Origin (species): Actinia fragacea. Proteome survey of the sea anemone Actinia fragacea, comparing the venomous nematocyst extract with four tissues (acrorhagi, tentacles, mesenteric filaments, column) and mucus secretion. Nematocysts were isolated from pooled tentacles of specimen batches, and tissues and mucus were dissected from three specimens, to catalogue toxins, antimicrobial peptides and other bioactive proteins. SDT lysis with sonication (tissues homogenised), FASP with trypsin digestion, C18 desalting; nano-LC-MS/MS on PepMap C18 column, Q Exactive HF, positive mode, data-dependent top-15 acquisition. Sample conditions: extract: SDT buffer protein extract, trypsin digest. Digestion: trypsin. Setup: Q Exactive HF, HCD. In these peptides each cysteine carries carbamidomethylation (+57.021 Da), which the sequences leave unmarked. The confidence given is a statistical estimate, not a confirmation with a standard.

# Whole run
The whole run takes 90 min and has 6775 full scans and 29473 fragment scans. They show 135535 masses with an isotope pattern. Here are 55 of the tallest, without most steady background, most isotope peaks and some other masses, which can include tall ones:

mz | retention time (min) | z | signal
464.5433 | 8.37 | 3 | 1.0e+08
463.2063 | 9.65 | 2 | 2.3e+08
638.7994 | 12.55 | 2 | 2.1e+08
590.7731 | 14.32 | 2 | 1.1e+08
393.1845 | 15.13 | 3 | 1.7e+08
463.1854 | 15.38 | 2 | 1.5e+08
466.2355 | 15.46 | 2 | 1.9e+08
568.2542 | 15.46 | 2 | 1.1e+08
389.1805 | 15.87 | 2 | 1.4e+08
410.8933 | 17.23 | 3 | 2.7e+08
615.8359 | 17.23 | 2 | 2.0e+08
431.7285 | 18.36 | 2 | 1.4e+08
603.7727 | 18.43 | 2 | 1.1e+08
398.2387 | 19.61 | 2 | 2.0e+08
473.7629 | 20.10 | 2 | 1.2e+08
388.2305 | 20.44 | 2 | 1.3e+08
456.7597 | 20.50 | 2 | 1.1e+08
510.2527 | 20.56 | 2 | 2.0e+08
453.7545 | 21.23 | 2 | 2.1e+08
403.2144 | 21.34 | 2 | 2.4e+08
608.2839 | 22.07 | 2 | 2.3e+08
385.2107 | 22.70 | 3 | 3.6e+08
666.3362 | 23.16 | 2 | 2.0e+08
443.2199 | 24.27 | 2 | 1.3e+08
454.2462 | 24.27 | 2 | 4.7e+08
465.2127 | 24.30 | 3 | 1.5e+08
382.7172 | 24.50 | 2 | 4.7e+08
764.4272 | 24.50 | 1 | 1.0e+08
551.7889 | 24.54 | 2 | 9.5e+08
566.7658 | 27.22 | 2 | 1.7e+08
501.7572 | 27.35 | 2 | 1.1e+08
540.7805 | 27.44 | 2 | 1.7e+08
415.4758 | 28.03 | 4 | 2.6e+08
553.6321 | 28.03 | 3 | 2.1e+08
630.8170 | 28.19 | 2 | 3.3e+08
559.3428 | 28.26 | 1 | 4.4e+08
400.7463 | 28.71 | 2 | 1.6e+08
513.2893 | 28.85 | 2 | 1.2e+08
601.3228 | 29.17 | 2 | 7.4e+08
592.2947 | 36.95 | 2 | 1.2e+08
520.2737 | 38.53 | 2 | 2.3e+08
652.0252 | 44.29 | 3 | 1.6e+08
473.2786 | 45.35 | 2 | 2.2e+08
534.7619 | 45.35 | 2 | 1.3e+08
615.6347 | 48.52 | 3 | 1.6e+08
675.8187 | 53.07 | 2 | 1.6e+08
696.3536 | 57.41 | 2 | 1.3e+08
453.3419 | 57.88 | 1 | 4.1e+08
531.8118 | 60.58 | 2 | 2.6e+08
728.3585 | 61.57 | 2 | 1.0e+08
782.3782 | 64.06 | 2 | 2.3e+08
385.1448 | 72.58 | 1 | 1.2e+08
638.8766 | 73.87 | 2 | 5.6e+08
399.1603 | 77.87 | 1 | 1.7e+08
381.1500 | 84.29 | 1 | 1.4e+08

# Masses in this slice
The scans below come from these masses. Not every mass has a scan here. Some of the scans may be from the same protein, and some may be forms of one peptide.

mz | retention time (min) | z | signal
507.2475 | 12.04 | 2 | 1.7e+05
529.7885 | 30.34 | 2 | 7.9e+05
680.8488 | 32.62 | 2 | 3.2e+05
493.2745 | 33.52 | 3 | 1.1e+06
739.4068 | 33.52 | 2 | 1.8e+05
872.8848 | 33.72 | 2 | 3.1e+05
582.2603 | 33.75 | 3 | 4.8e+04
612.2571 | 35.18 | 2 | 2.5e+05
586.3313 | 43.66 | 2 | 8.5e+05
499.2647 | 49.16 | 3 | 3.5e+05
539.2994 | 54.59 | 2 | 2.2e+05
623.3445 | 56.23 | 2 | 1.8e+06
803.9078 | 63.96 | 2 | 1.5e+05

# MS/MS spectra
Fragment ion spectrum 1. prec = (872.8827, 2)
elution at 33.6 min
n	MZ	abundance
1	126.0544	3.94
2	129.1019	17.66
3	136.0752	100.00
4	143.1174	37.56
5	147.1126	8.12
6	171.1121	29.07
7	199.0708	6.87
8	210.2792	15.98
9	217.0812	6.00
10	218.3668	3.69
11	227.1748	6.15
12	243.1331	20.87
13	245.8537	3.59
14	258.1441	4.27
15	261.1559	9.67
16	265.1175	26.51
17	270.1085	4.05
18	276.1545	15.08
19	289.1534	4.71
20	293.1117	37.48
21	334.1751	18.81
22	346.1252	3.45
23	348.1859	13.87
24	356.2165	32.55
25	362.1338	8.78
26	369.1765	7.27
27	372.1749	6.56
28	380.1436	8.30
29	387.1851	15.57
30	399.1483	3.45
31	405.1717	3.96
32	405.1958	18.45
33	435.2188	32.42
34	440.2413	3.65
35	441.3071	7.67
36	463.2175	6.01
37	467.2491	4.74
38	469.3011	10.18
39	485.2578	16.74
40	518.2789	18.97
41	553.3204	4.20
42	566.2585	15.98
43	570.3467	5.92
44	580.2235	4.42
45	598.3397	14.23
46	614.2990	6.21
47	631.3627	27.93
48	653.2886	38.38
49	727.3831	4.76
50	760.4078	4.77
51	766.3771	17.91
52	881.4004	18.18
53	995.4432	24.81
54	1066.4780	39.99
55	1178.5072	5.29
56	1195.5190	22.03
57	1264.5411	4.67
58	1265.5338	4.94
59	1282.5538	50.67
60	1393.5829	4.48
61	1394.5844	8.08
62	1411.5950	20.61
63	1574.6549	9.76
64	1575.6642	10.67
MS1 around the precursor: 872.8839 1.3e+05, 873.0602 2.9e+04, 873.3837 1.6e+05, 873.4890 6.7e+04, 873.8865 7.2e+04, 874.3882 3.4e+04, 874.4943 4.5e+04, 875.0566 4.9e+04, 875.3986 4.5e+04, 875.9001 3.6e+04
Top candidate: AVYESEANDLSMSSNK
How sure: 99%
Alternative assignments: n/a
Fragment ions: 129.1019 [y1-H2O], 136.0752 [imm(Y)], 143.1174 [a2], 147.1126 [y1], 171.1121 [b2], 199.0708 [ES-H2O internal], 217.0812 [ES internal], 261.1559 [y2], 265.1175 [YE-CO internal], 293.1117 [YE internal], 334.1751 [b3], 346.1252 [ESE internal], 348.1859 [y3], 362.1338 [YES-H2O internal], 380.1436 [YES internal], 435.2188 [y4], 463.2175 [b4], 566.2585 [y5], 653.2886 [y6], 766.3771 [y7], 881.4004 [y8], 995.4432 [y9], 1066.4780 [y10], 1195.5190 [y11], 1264.5411 [y12-H2O], 1265.5338 [y12-NH3], 1282.5538 [y12], 1393.5829 [y13-H2O], 1411.5950 [y13], 1574.6549 [y14], 1575.6642 [y14 isotope]

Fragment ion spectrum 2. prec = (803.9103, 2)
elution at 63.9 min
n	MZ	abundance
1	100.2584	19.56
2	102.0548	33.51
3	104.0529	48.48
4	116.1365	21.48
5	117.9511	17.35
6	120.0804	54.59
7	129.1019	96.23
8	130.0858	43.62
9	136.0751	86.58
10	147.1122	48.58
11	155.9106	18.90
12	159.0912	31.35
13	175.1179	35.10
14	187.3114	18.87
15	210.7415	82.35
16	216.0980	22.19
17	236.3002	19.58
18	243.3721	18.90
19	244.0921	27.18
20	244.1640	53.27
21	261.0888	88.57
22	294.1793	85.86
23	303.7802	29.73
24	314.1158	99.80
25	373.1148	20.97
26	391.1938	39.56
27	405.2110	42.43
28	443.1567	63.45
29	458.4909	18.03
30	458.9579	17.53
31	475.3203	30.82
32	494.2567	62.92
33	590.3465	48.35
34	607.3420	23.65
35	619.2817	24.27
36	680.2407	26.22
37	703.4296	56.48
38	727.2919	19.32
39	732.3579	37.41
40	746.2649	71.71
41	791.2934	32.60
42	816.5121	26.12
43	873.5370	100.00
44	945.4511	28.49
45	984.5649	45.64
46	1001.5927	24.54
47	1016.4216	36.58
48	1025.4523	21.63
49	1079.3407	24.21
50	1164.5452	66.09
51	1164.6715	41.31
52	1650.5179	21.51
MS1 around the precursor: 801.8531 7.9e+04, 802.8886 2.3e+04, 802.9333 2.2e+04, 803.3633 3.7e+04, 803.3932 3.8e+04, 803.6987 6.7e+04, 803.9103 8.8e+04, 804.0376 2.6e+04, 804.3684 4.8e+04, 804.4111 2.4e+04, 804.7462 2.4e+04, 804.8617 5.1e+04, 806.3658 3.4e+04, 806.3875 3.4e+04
Top candidate: [-17.0265]-QAMEYQGIIDSLKK
How sure: 99%
Alternative assignments: n/a
Fragment ions: 102.0548 [imm(E)], 104.0529 [imm(M)], 129.1019 [y1-H2O], 130.0858 [y1-NH3], 136.0751 [imm(Y)], 147.1122 [y1], 314.1158 [b3], 443.1567 [b4], 475.3203 [y4], 590.3465 [y5], 703.4296 [y6], 791.2934 [b7], 816.5121 [y7], 873.5370 [y8], 984.5649 [y9-NH3], 1001.5927 [y9]

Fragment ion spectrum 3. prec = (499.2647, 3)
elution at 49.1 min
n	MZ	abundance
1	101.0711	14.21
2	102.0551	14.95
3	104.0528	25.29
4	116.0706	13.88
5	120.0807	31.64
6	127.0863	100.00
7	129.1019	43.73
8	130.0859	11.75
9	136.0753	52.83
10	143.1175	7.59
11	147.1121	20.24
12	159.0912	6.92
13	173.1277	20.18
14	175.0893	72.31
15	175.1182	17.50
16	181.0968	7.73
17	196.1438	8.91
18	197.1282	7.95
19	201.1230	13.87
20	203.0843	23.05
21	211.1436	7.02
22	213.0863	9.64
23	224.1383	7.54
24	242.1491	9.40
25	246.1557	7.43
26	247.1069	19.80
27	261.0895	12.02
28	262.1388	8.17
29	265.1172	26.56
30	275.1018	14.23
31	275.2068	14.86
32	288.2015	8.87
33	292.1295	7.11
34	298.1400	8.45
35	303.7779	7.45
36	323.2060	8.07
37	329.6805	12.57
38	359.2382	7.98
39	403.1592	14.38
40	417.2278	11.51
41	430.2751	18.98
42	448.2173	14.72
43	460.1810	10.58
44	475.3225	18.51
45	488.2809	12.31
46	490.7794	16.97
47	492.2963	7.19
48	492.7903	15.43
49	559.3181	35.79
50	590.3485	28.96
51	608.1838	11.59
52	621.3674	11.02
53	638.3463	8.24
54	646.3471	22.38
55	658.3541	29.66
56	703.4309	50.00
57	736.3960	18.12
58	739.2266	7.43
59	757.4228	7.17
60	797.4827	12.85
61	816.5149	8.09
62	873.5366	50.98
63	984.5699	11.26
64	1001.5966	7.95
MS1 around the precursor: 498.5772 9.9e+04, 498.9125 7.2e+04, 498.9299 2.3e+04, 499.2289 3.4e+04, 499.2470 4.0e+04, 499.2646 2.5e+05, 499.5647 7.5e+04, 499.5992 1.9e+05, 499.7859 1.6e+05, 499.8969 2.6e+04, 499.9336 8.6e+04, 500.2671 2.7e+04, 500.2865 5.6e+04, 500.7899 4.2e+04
Compared with scan 2, the neutral mass is about 111.03 Da lighter. Recurring here: scan 2's y1, y4, y5, y6, y7, y8 and y9. Shifted by that mass: scan 2's b3 to 203.0843 (b2 here).
Top candidate: AMEYQGIIDSLKK
How sure: 99%
Alternative assignments: n/a
Fragment ions: 101.0711 [imm(Q)], 102.0551 [imm(E)], 104.0528 [imm(M)], 129.1019 [y1-H2O], 130.0859 [y1-NH3], 136.0753 [imm(Y)], 147.1121 [y1], 175.0893 [a2], 203.0843 [b2], 275.2068 [y2], 475.3225 [y4], 492.2963 [y9-H2O++], 492.7903 [y9-NH3++], 590.3485 [y5], 638.3463 [y11-H2O++], 703.4309 [y6], 816.5149 [y7], 873.5366 [y8], 984.5699 [y9-NH3], 1001.5966 [y9]

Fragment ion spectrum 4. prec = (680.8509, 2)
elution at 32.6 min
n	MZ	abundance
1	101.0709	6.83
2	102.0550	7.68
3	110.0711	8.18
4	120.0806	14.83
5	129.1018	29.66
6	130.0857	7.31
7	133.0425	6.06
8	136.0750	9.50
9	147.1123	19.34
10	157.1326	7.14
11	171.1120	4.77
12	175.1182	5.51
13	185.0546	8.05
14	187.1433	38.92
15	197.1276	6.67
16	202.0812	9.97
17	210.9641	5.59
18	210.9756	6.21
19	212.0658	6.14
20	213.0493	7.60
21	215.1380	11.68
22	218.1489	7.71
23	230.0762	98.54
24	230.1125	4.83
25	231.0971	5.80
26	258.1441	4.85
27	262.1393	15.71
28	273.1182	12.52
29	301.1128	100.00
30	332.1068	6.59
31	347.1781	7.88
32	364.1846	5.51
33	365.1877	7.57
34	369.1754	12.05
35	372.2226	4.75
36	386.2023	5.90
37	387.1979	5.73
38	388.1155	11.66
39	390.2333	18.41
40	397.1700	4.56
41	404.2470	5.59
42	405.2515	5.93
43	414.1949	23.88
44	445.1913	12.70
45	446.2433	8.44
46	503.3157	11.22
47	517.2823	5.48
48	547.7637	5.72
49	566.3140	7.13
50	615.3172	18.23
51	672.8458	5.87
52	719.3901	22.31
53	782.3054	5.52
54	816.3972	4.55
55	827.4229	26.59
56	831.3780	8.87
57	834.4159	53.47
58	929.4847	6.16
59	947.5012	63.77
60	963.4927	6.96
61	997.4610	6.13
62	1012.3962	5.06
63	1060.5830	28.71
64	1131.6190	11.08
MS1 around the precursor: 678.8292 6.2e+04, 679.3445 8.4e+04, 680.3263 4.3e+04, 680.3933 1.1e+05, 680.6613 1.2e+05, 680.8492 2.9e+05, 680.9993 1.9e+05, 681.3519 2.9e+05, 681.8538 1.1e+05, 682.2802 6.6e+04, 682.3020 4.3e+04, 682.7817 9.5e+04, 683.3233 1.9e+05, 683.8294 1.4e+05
Top candidate: DNALLDSEIKDK
How sure: 99%
Alternative assignments: n/a
Fragment ions: 102.0550 [imm(E)], 129.1018 [y1-H2O], 130.0857 [y1-NH3], 147.1123 [y1], 202.0812 [a2], 212.0658 [b2-H2O], 213.0493 [b2-NH3], 230.0762 [b2], 262.1393 [y2], 273.1182 [a3], 301.1128 [b3], 332.1068 [DSE internal], 372.2226 [y3-H2O], 386.2023 [a4], 390.2333 [y3], 397.1700 [b4-NH3], 414.1949 [b4], 445.1913 [LDSE internal], 503.3157 [y4], 566.3140 [y10++], 719.3901 [y6], 834.4159 [y7], 929.4847 [y8-H2O], 947.5012 [y8], 1060.5830 [y9], 1131.6190 [y10]

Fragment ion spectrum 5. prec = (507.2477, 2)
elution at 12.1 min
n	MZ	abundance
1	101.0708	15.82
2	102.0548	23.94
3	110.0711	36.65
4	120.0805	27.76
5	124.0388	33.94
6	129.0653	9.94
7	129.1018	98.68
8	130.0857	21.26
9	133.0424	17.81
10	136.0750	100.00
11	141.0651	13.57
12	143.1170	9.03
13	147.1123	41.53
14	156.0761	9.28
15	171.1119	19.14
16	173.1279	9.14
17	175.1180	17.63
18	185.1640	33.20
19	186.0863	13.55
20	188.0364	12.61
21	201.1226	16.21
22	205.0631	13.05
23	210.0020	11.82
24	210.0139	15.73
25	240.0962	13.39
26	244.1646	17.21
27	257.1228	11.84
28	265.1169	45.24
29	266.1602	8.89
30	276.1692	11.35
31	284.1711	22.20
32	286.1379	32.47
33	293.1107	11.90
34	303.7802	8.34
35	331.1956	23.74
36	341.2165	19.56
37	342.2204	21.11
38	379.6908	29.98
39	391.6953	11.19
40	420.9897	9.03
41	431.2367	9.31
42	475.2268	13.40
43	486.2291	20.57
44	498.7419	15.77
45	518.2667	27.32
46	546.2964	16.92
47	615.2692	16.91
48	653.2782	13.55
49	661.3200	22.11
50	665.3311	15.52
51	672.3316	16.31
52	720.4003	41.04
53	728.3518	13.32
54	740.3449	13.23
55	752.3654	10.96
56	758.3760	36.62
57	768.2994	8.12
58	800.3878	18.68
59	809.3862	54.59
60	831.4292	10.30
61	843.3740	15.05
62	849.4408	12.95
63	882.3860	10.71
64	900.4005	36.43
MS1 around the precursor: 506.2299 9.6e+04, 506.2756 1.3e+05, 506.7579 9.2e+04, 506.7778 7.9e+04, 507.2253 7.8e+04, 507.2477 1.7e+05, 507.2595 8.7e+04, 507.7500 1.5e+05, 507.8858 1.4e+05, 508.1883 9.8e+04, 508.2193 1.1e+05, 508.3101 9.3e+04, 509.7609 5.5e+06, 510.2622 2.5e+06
Top candidate: LGDLESDHK
How sure: 99%
Alternative assignments: n/a
Fragment ions: 102.0548 [imm(E)], 110.0711 [imm(H)], 129.1018 [y1-H2O], 130.0857 [y1-NH3], 143.1170 [a2], 147.1123 [y1], 171.1119 [b2], 266.1602 [y2-H2O], 284.1711 [y2], 286.1379 [b3], 486.2291 [y4], 615.2692 [y5], 728.3518 [y6], 843.3740 [y7], 882.3860 [y8-H2O], 900.4005 [y8]

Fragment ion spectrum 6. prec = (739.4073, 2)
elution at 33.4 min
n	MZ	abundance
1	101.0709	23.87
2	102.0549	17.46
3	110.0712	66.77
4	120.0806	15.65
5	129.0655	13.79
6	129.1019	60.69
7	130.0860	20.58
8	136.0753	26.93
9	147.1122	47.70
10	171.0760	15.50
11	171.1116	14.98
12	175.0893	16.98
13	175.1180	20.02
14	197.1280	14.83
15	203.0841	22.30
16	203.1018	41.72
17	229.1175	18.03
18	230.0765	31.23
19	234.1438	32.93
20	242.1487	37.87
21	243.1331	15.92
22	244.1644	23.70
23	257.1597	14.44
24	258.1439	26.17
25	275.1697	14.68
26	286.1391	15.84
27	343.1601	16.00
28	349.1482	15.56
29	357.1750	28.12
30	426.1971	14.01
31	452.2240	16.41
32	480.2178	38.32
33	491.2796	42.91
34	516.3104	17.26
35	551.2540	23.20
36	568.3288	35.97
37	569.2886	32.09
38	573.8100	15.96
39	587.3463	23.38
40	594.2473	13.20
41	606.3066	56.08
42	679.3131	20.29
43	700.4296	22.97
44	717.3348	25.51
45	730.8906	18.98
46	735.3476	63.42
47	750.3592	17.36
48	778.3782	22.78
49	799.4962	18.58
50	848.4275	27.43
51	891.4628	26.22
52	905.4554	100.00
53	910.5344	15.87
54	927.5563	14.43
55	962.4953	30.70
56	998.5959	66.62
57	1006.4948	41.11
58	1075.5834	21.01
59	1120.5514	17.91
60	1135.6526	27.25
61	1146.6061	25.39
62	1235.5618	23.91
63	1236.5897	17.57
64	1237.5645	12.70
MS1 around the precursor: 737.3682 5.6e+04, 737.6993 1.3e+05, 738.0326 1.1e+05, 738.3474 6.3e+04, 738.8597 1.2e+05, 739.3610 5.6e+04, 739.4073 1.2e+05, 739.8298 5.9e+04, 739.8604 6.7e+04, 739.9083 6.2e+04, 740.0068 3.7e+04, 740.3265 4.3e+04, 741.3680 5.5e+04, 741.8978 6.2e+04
Top candidate: NDLHAQVLALQQK
How sure: 99%
Alternative assignments: n/a
Fragment ions: 101.0709 [imm(Q)], 110.0712 [imm(H)], 129.1019 [y1-H2O], 130.0860 [y1-NH3], 147.1122 [y1], 230.0765 [b2], 257.1597 [y2-H2O], 258.1439 [y2-NH3], 275.1697 [y2], 343.1601 [b3], 452.2240 [a4], 480.2178 [b4], 516.3104 [y4], 551.2540 [b5], 568.3288 [y10++], 587.3463 [y5], 679.3131 [b6], 700.4296 [y6], 730.8906 [prec-NH3++], 778.3782 [b7], 799.4962 [y7], 891.4628 [b8], 910.5344 [y8-NH3], 927.5563 [y8], 962.4953 [b9], 998.5959 [y9], 1075.5834 [b10], 1135.6526 [y10]

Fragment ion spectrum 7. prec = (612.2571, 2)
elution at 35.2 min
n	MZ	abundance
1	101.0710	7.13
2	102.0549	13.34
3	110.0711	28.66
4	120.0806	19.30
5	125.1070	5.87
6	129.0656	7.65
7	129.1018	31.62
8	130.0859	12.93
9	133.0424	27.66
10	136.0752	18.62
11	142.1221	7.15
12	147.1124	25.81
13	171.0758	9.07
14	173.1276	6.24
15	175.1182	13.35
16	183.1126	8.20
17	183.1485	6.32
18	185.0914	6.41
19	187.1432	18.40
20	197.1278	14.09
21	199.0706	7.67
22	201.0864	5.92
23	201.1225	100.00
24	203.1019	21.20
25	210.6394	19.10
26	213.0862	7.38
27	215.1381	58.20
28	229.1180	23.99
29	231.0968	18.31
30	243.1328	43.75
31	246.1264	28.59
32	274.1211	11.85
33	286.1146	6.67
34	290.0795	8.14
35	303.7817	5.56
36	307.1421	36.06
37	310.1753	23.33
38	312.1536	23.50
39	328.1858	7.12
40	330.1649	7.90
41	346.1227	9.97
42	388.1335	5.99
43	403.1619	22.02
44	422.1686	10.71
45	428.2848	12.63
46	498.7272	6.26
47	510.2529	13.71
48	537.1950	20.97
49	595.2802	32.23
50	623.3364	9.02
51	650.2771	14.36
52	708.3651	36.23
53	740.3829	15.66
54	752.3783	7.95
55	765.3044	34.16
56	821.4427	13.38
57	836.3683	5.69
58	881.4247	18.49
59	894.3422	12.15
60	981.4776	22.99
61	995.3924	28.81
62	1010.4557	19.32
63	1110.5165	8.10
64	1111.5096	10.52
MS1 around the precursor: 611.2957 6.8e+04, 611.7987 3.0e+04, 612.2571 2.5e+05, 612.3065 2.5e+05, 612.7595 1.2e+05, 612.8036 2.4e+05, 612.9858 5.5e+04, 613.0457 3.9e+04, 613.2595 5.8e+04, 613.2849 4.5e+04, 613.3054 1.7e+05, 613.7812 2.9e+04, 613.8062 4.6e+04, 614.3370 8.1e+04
Top candidate: DLTEDIDDCK
How sure: 99%
Alternative assignments: n/a
Fragment ions: 102.0549 [imm(E)], 129.1018 [y1-H2O], 130.0859 [y1-NH3], 133.0424 [imm(C(cam))], 147.1124 [y1], 201.1225 [a2], 229.1180 [b2], 307.1421 [y2], 312.1536 [b3-H2O], 330.1649 [b3], 346.1227 [TED internal], 422.1686 [y3], 537.1950 [y4], 650.2771 [y5], 765.3044 [y6], 894.3422 [y7], 995.3924 [y8]
Another precursor seems to contribute: LTEEEIAEYK [z=2] - 215.1381 [b2], 310.1753 [y2], 510.2529 [y4], 623.3364 [y5], 752.3783 [y6], 881.4247 [y7], 1111.5096 [y9]

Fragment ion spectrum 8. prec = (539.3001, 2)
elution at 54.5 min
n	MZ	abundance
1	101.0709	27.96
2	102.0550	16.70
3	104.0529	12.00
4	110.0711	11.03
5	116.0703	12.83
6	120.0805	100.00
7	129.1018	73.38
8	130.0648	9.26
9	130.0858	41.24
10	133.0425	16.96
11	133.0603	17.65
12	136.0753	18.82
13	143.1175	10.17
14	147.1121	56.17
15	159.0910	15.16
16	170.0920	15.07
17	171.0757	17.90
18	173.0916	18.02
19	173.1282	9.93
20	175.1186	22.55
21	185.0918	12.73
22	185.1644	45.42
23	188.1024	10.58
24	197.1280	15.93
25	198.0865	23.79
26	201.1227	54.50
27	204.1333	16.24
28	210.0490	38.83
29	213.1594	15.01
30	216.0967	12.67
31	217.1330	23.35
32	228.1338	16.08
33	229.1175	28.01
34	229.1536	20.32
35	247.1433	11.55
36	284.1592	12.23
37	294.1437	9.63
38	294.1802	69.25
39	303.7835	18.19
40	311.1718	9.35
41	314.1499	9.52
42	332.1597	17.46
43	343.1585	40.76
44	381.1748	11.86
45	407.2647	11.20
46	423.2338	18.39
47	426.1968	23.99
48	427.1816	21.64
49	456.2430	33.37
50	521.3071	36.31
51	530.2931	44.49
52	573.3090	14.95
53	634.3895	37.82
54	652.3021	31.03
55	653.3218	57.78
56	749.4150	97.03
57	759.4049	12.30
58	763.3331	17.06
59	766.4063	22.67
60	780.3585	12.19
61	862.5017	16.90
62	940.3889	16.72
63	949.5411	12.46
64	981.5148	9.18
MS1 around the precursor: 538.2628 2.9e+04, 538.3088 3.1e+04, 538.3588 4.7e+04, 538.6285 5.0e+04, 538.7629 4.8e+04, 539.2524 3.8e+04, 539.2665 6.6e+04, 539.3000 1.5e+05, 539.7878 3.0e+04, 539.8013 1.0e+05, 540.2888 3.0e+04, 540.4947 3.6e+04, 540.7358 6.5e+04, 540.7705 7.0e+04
Top candidate: QSIDINIFK
How sure: 99%
Alternative assignments: n/a
Fragment ions: 101.0709 [a1], 120.0805 [imm(F)], 129.1018 [y1-H2O], 130.0858 [y1-NH3], 147.1121 [y1], 173.1282 [SI-CO internal], 188.1024 [a2], 198.0865 [b2-H2O], 201.1227 [SI internal], 216.0967 [b2], 228.1338 [IN internal], 229.1175 [ID internal], 294.1802 [y2], 311.1718 [b3-H2O], 343.1585 [DIN internal], 407.2647 [y3], 426.1968 [b4-H2O], 427.1816 [b4-NH3], 456.2430 [IDIN internal], 521.3071 [y4], 530.2931 [prec-H2O++], 634.3895 [y5], 653.3218 [b6-H2O], 749.4150 [y6], 766.4063 [b7-H2O], 862.5017 [y7], 949.5411 [y8]

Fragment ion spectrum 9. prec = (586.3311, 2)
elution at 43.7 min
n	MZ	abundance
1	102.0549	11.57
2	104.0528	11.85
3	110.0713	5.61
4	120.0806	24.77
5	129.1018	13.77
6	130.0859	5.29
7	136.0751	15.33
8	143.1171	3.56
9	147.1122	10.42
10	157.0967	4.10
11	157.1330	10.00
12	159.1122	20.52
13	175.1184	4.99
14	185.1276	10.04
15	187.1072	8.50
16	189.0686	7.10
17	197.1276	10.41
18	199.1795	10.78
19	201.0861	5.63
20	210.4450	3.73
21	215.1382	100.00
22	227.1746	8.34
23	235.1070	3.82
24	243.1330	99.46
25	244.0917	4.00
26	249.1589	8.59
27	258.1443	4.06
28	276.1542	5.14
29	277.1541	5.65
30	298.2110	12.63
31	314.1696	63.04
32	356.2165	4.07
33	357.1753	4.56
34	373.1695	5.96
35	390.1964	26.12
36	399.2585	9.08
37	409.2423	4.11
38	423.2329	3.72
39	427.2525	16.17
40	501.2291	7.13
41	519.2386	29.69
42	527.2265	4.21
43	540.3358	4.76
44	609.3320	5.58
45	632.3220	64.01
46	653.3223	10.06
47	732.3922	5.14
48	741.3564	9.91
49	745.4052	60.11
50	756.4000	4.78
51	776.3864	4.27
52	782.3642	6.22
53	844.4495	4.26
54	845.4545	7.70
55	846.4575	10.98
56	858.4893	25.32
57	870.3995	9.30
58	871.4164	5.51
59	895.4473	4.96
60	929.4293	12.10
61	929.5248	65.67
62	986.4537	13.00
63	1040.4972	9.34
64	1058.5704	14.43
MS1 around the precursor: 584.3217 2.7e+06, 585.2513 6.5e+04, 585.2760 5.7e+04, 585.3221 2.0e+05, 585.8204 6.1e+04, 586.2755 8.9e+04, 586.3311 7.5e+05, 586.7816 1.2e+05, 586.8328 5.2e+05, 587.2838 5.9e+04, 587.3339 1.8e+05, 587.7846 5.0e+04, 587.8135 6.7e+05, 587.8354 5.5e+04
Top candidate: LEALILENEK
How sure: 99%
Alternative assignments: n/a
Fragment ions: 102.0549 [imm(E)], 129.1018 [y1-H2O], 130.0859 [y1-NH3], 147.1122 [y1], 157.1330 [AL-CO internal], 185.1276 [AL internal], 199.1795 [LI-CO internal], 201.0861 [EA internal], 215.1382 [a2], 227.1746 [LI internal], 243.1330 [b2], 244.0917 [EN internal], 258.1443 [y2-H2O], 276.1542 [y2], 298.2110 [ALI internal], 314.1696 [b3], 356.2165 [ILE internal], 357.1753 [LEN internal], 373.1695 [y3-NH3], 390.1964 [y3], 399.2585 [a4], 409.2423 [b4-H2O], 427.2525 [b4], 501.2291 [y4-H2O], 519.2386 [y4], 540.3358 [b5], 632.3220 [y5], 745.4052 [y6], 858.4893 [y7], 929.5248 [y8], 1058.5704 [y9]

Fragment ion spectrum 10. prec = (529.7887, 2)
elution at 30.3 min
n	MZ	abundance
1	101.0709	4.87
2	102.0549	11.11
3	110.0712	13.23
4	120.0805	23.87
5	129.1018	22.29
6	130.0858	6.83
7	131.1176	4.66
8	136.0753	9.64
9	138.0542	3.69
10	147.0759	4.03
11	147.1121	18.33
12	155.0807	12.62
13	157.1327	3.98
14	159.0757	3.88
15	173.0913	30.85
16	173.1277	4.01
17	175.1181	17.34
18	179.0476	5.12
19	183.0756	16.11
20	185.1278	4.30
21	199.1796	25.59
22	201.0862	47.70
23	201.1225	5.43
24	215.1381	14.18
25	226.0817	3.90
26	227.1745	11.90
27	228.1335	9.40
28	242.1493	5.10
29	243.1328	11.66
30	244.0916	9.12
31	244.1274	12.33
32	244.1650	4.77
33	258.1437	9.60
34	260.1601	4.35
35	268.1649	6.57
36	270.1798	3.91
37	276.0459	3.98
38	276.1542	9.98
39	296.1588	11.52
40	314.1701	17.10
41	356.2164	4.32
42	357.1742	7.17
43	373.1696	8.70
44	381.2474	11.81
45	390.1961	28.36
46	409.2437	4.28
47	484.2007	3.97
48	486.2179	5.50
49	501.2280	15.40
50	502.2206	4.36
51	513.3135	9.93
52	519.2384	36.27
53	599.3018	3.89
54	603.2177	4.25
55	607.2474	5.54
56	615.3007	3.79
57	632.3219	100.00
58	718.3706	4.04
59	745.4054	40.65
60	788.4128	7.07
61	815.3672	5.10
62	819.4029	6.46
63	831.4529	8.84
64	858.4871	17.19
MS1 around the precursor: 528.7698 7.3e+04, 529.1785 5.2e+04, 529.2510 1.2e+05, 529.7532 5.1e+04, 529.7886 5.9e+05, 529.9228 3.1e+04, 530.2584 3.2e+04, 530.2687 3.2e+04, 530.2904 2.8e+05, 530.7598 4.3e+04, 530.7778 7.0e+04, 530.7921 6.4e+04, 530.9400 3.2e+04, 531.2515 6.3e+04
Relative to scan 9, the neutral mass is about 113.08 Da lighter. Shared peaks include scan 9's y1, y2, y3, y4, y5, y6 and y7. Moved by the same mass: that scan's b3 to 201.0862 (b2 here), b4 to 314.1701 (b3 here).
Top candidate: EALILENEK
How sure: 99%
Alternative assignments: n/a
Fragment ions: 102.0549 [a1], 129.1018 [y1-H2O], 130.0858 [y1-NH3], 147.1121 [y1], 157.1327 [AL-CO internal], 173.0913 [a2], 183.0756 [b2-H2O], 185.1278 [AL internal], 199.1796 [LI-CO internal], 201.0862 [b2], 215.1381 [LE-CO internal], 226.0817 [EN-H2O internal], 227.1745 [LI internal], 243.1328 [LE internal], 244.0916 [EN internal], 258.1437 [y2-H2O], 276.1542 [y2], 296.1588 [b3-H2O], 314.1701 [b3], 356.2164 [ILE internal], 357.1742 [LEN internal], 373.1696 [y3-NH3], 390.1961 [y3], 409.2437 [b4-H2O], 486.2179 [LENE internal], 501.2280 [y4-H2O], 519.2384 [y4], 615.3007 [y5-NH3], 632.3219 [y5], 745.4054 [y6], 858.4871 [y7]

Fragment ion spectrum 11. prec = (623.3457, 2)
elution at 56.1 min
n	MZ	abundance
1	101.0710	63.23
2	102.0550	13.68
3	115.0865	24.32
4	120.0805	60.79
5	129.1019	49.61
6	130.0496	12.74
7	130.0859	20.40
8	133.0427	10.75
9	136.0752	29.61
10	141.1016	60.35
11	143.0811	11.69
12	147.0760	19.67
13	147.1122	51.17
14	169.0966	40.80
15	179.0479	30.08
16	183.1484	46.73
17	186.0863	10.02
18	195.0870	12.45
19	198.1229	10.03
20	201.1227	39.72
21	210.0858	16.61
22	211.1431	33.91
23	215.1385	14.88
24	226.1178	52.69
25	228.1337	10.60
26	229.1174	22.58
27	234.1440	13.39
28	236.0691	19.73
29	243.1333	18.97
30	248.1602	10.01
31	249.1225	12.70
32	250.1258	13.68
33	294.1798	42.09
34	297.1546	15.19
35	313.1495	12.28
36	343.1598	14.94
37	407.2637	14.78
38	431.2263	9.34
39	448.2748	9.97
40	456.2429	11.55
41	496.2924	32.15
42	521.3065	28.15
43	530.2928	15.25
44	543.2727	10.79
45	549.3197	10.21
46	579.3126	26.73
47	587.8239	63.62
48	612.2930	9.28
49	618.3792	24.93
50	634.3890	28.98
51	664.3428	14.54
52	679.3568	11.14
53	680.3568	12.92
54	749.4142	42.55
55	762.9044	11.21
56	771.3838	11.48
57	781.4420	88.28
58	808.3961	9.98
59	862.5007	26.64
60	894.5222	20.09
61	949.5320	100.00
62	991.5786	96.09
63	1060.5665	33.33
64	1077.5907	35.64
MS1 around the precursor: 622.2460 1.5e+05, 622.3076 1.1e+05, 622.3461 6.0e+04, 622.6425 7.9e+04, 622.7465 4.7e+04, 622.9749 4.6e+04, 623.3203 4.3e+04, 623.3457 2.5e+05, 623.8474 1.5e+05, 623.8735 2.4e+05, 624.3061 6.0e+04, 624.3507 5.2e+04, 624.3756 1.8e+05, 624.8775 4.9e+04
Compared with scan 8, the neutral mass is about 168.09 Da heavier. The peaks in common include scan 8's y1, y2, y3, y4, y5, y6, y7 and y8.
Top candidate: APQSIDINIFK
How sure: 99%
Alternative assignments: n/a
Fragment ions: 101.0710 [imm(Q)], 120.0805 [imm(F)], 129.1019 [y1-H2O], 130.0859 [y1-NH3], 141.1016 [a2], 147.1122 [y1], 169.0966 [b2], 198.1229 [PQ-CO internal], 201.1227 [SI internal], 226.1178 [PQ internal], 228.1337 [IN internal], 229.1174 [ID internal], 294.1798 [y2], 297.1546 [b3], 313.1495 [PQS internal], 343.1598 [DIN internal], 407.2637 [y3], 456.2429 [IDIN internal], 521.3065 [y4], 530.2928 [y9-H2O++], 579.3126 [y10-NH3++], 587.8239 [y10++], 612.2930 [b6], 634.3890 [y5], 749.4142 [y6], 862.5007 [y7], 949.5320 [y8], 1060.5665 [y9-NH3], 1077.5907 [y9]

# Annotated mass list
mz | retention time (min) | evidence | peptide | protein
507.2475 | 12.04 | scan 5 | LGDLESDHK | Major antigen-like (A0A6P8IMP2)
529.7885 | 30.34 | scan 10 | EALILENEK | Major antigen-like (A0A6P8IMP2)
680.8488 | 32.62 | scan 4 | DNALLDSEIKDK | Major antigen-like (A0A6P8IMP2)
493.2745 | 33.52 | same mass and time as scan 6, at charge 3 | NDLHAQVLALQQK | Major antigen-like (A0A6P8IMP2)
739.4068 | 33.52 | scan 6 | NDLHAQVLALQQK | Major antigen-like (A0A6P8IMP2)
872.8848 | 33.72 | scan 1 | AVYESEANDLSMSSNK | Major antigen-like (A0A6P8IMP2)
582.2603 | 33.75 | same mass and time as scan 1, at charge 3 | AVYESEANDLSMSSNK | Major antigen-like (A0A6P8IMP2)
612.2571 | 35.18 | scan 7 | DLTEDIDDCK | Major antigen-like (A0A6P8IMP2)
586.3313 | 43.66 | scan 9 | LEALILENEK | Major antigen-like (A0A6P8IMP2)
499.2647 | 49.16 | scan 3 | AMEYQGIIDSLKK | Major antigen-like (A0A6P8IMP2)
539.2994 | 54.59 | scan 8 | QSIDINIFK | Major antigen-like (A0A6P8IMP2)
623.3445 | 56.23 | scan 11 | APQSIDINIFK | Major antigen-like (A0A6P8IMP2)
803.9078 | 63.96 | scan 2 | [-17.0265]-QAMEYQGIIDSLKK | Major antigen-like (A0A6P8IMP2)

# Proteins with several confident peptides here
- Scans 1, 2, 3, 4, 5, 6, 7, 8, 9, 10 and 11: 11 peptides of Major antigen-like (LOC116302483, A0A6P8IMP2, Actinia tenebrosa). These scans cover residues 609-618, 630-638, 673-685, 701-716, 727-740, 758-767, 841-851 and 879-890 of its 3012 residues.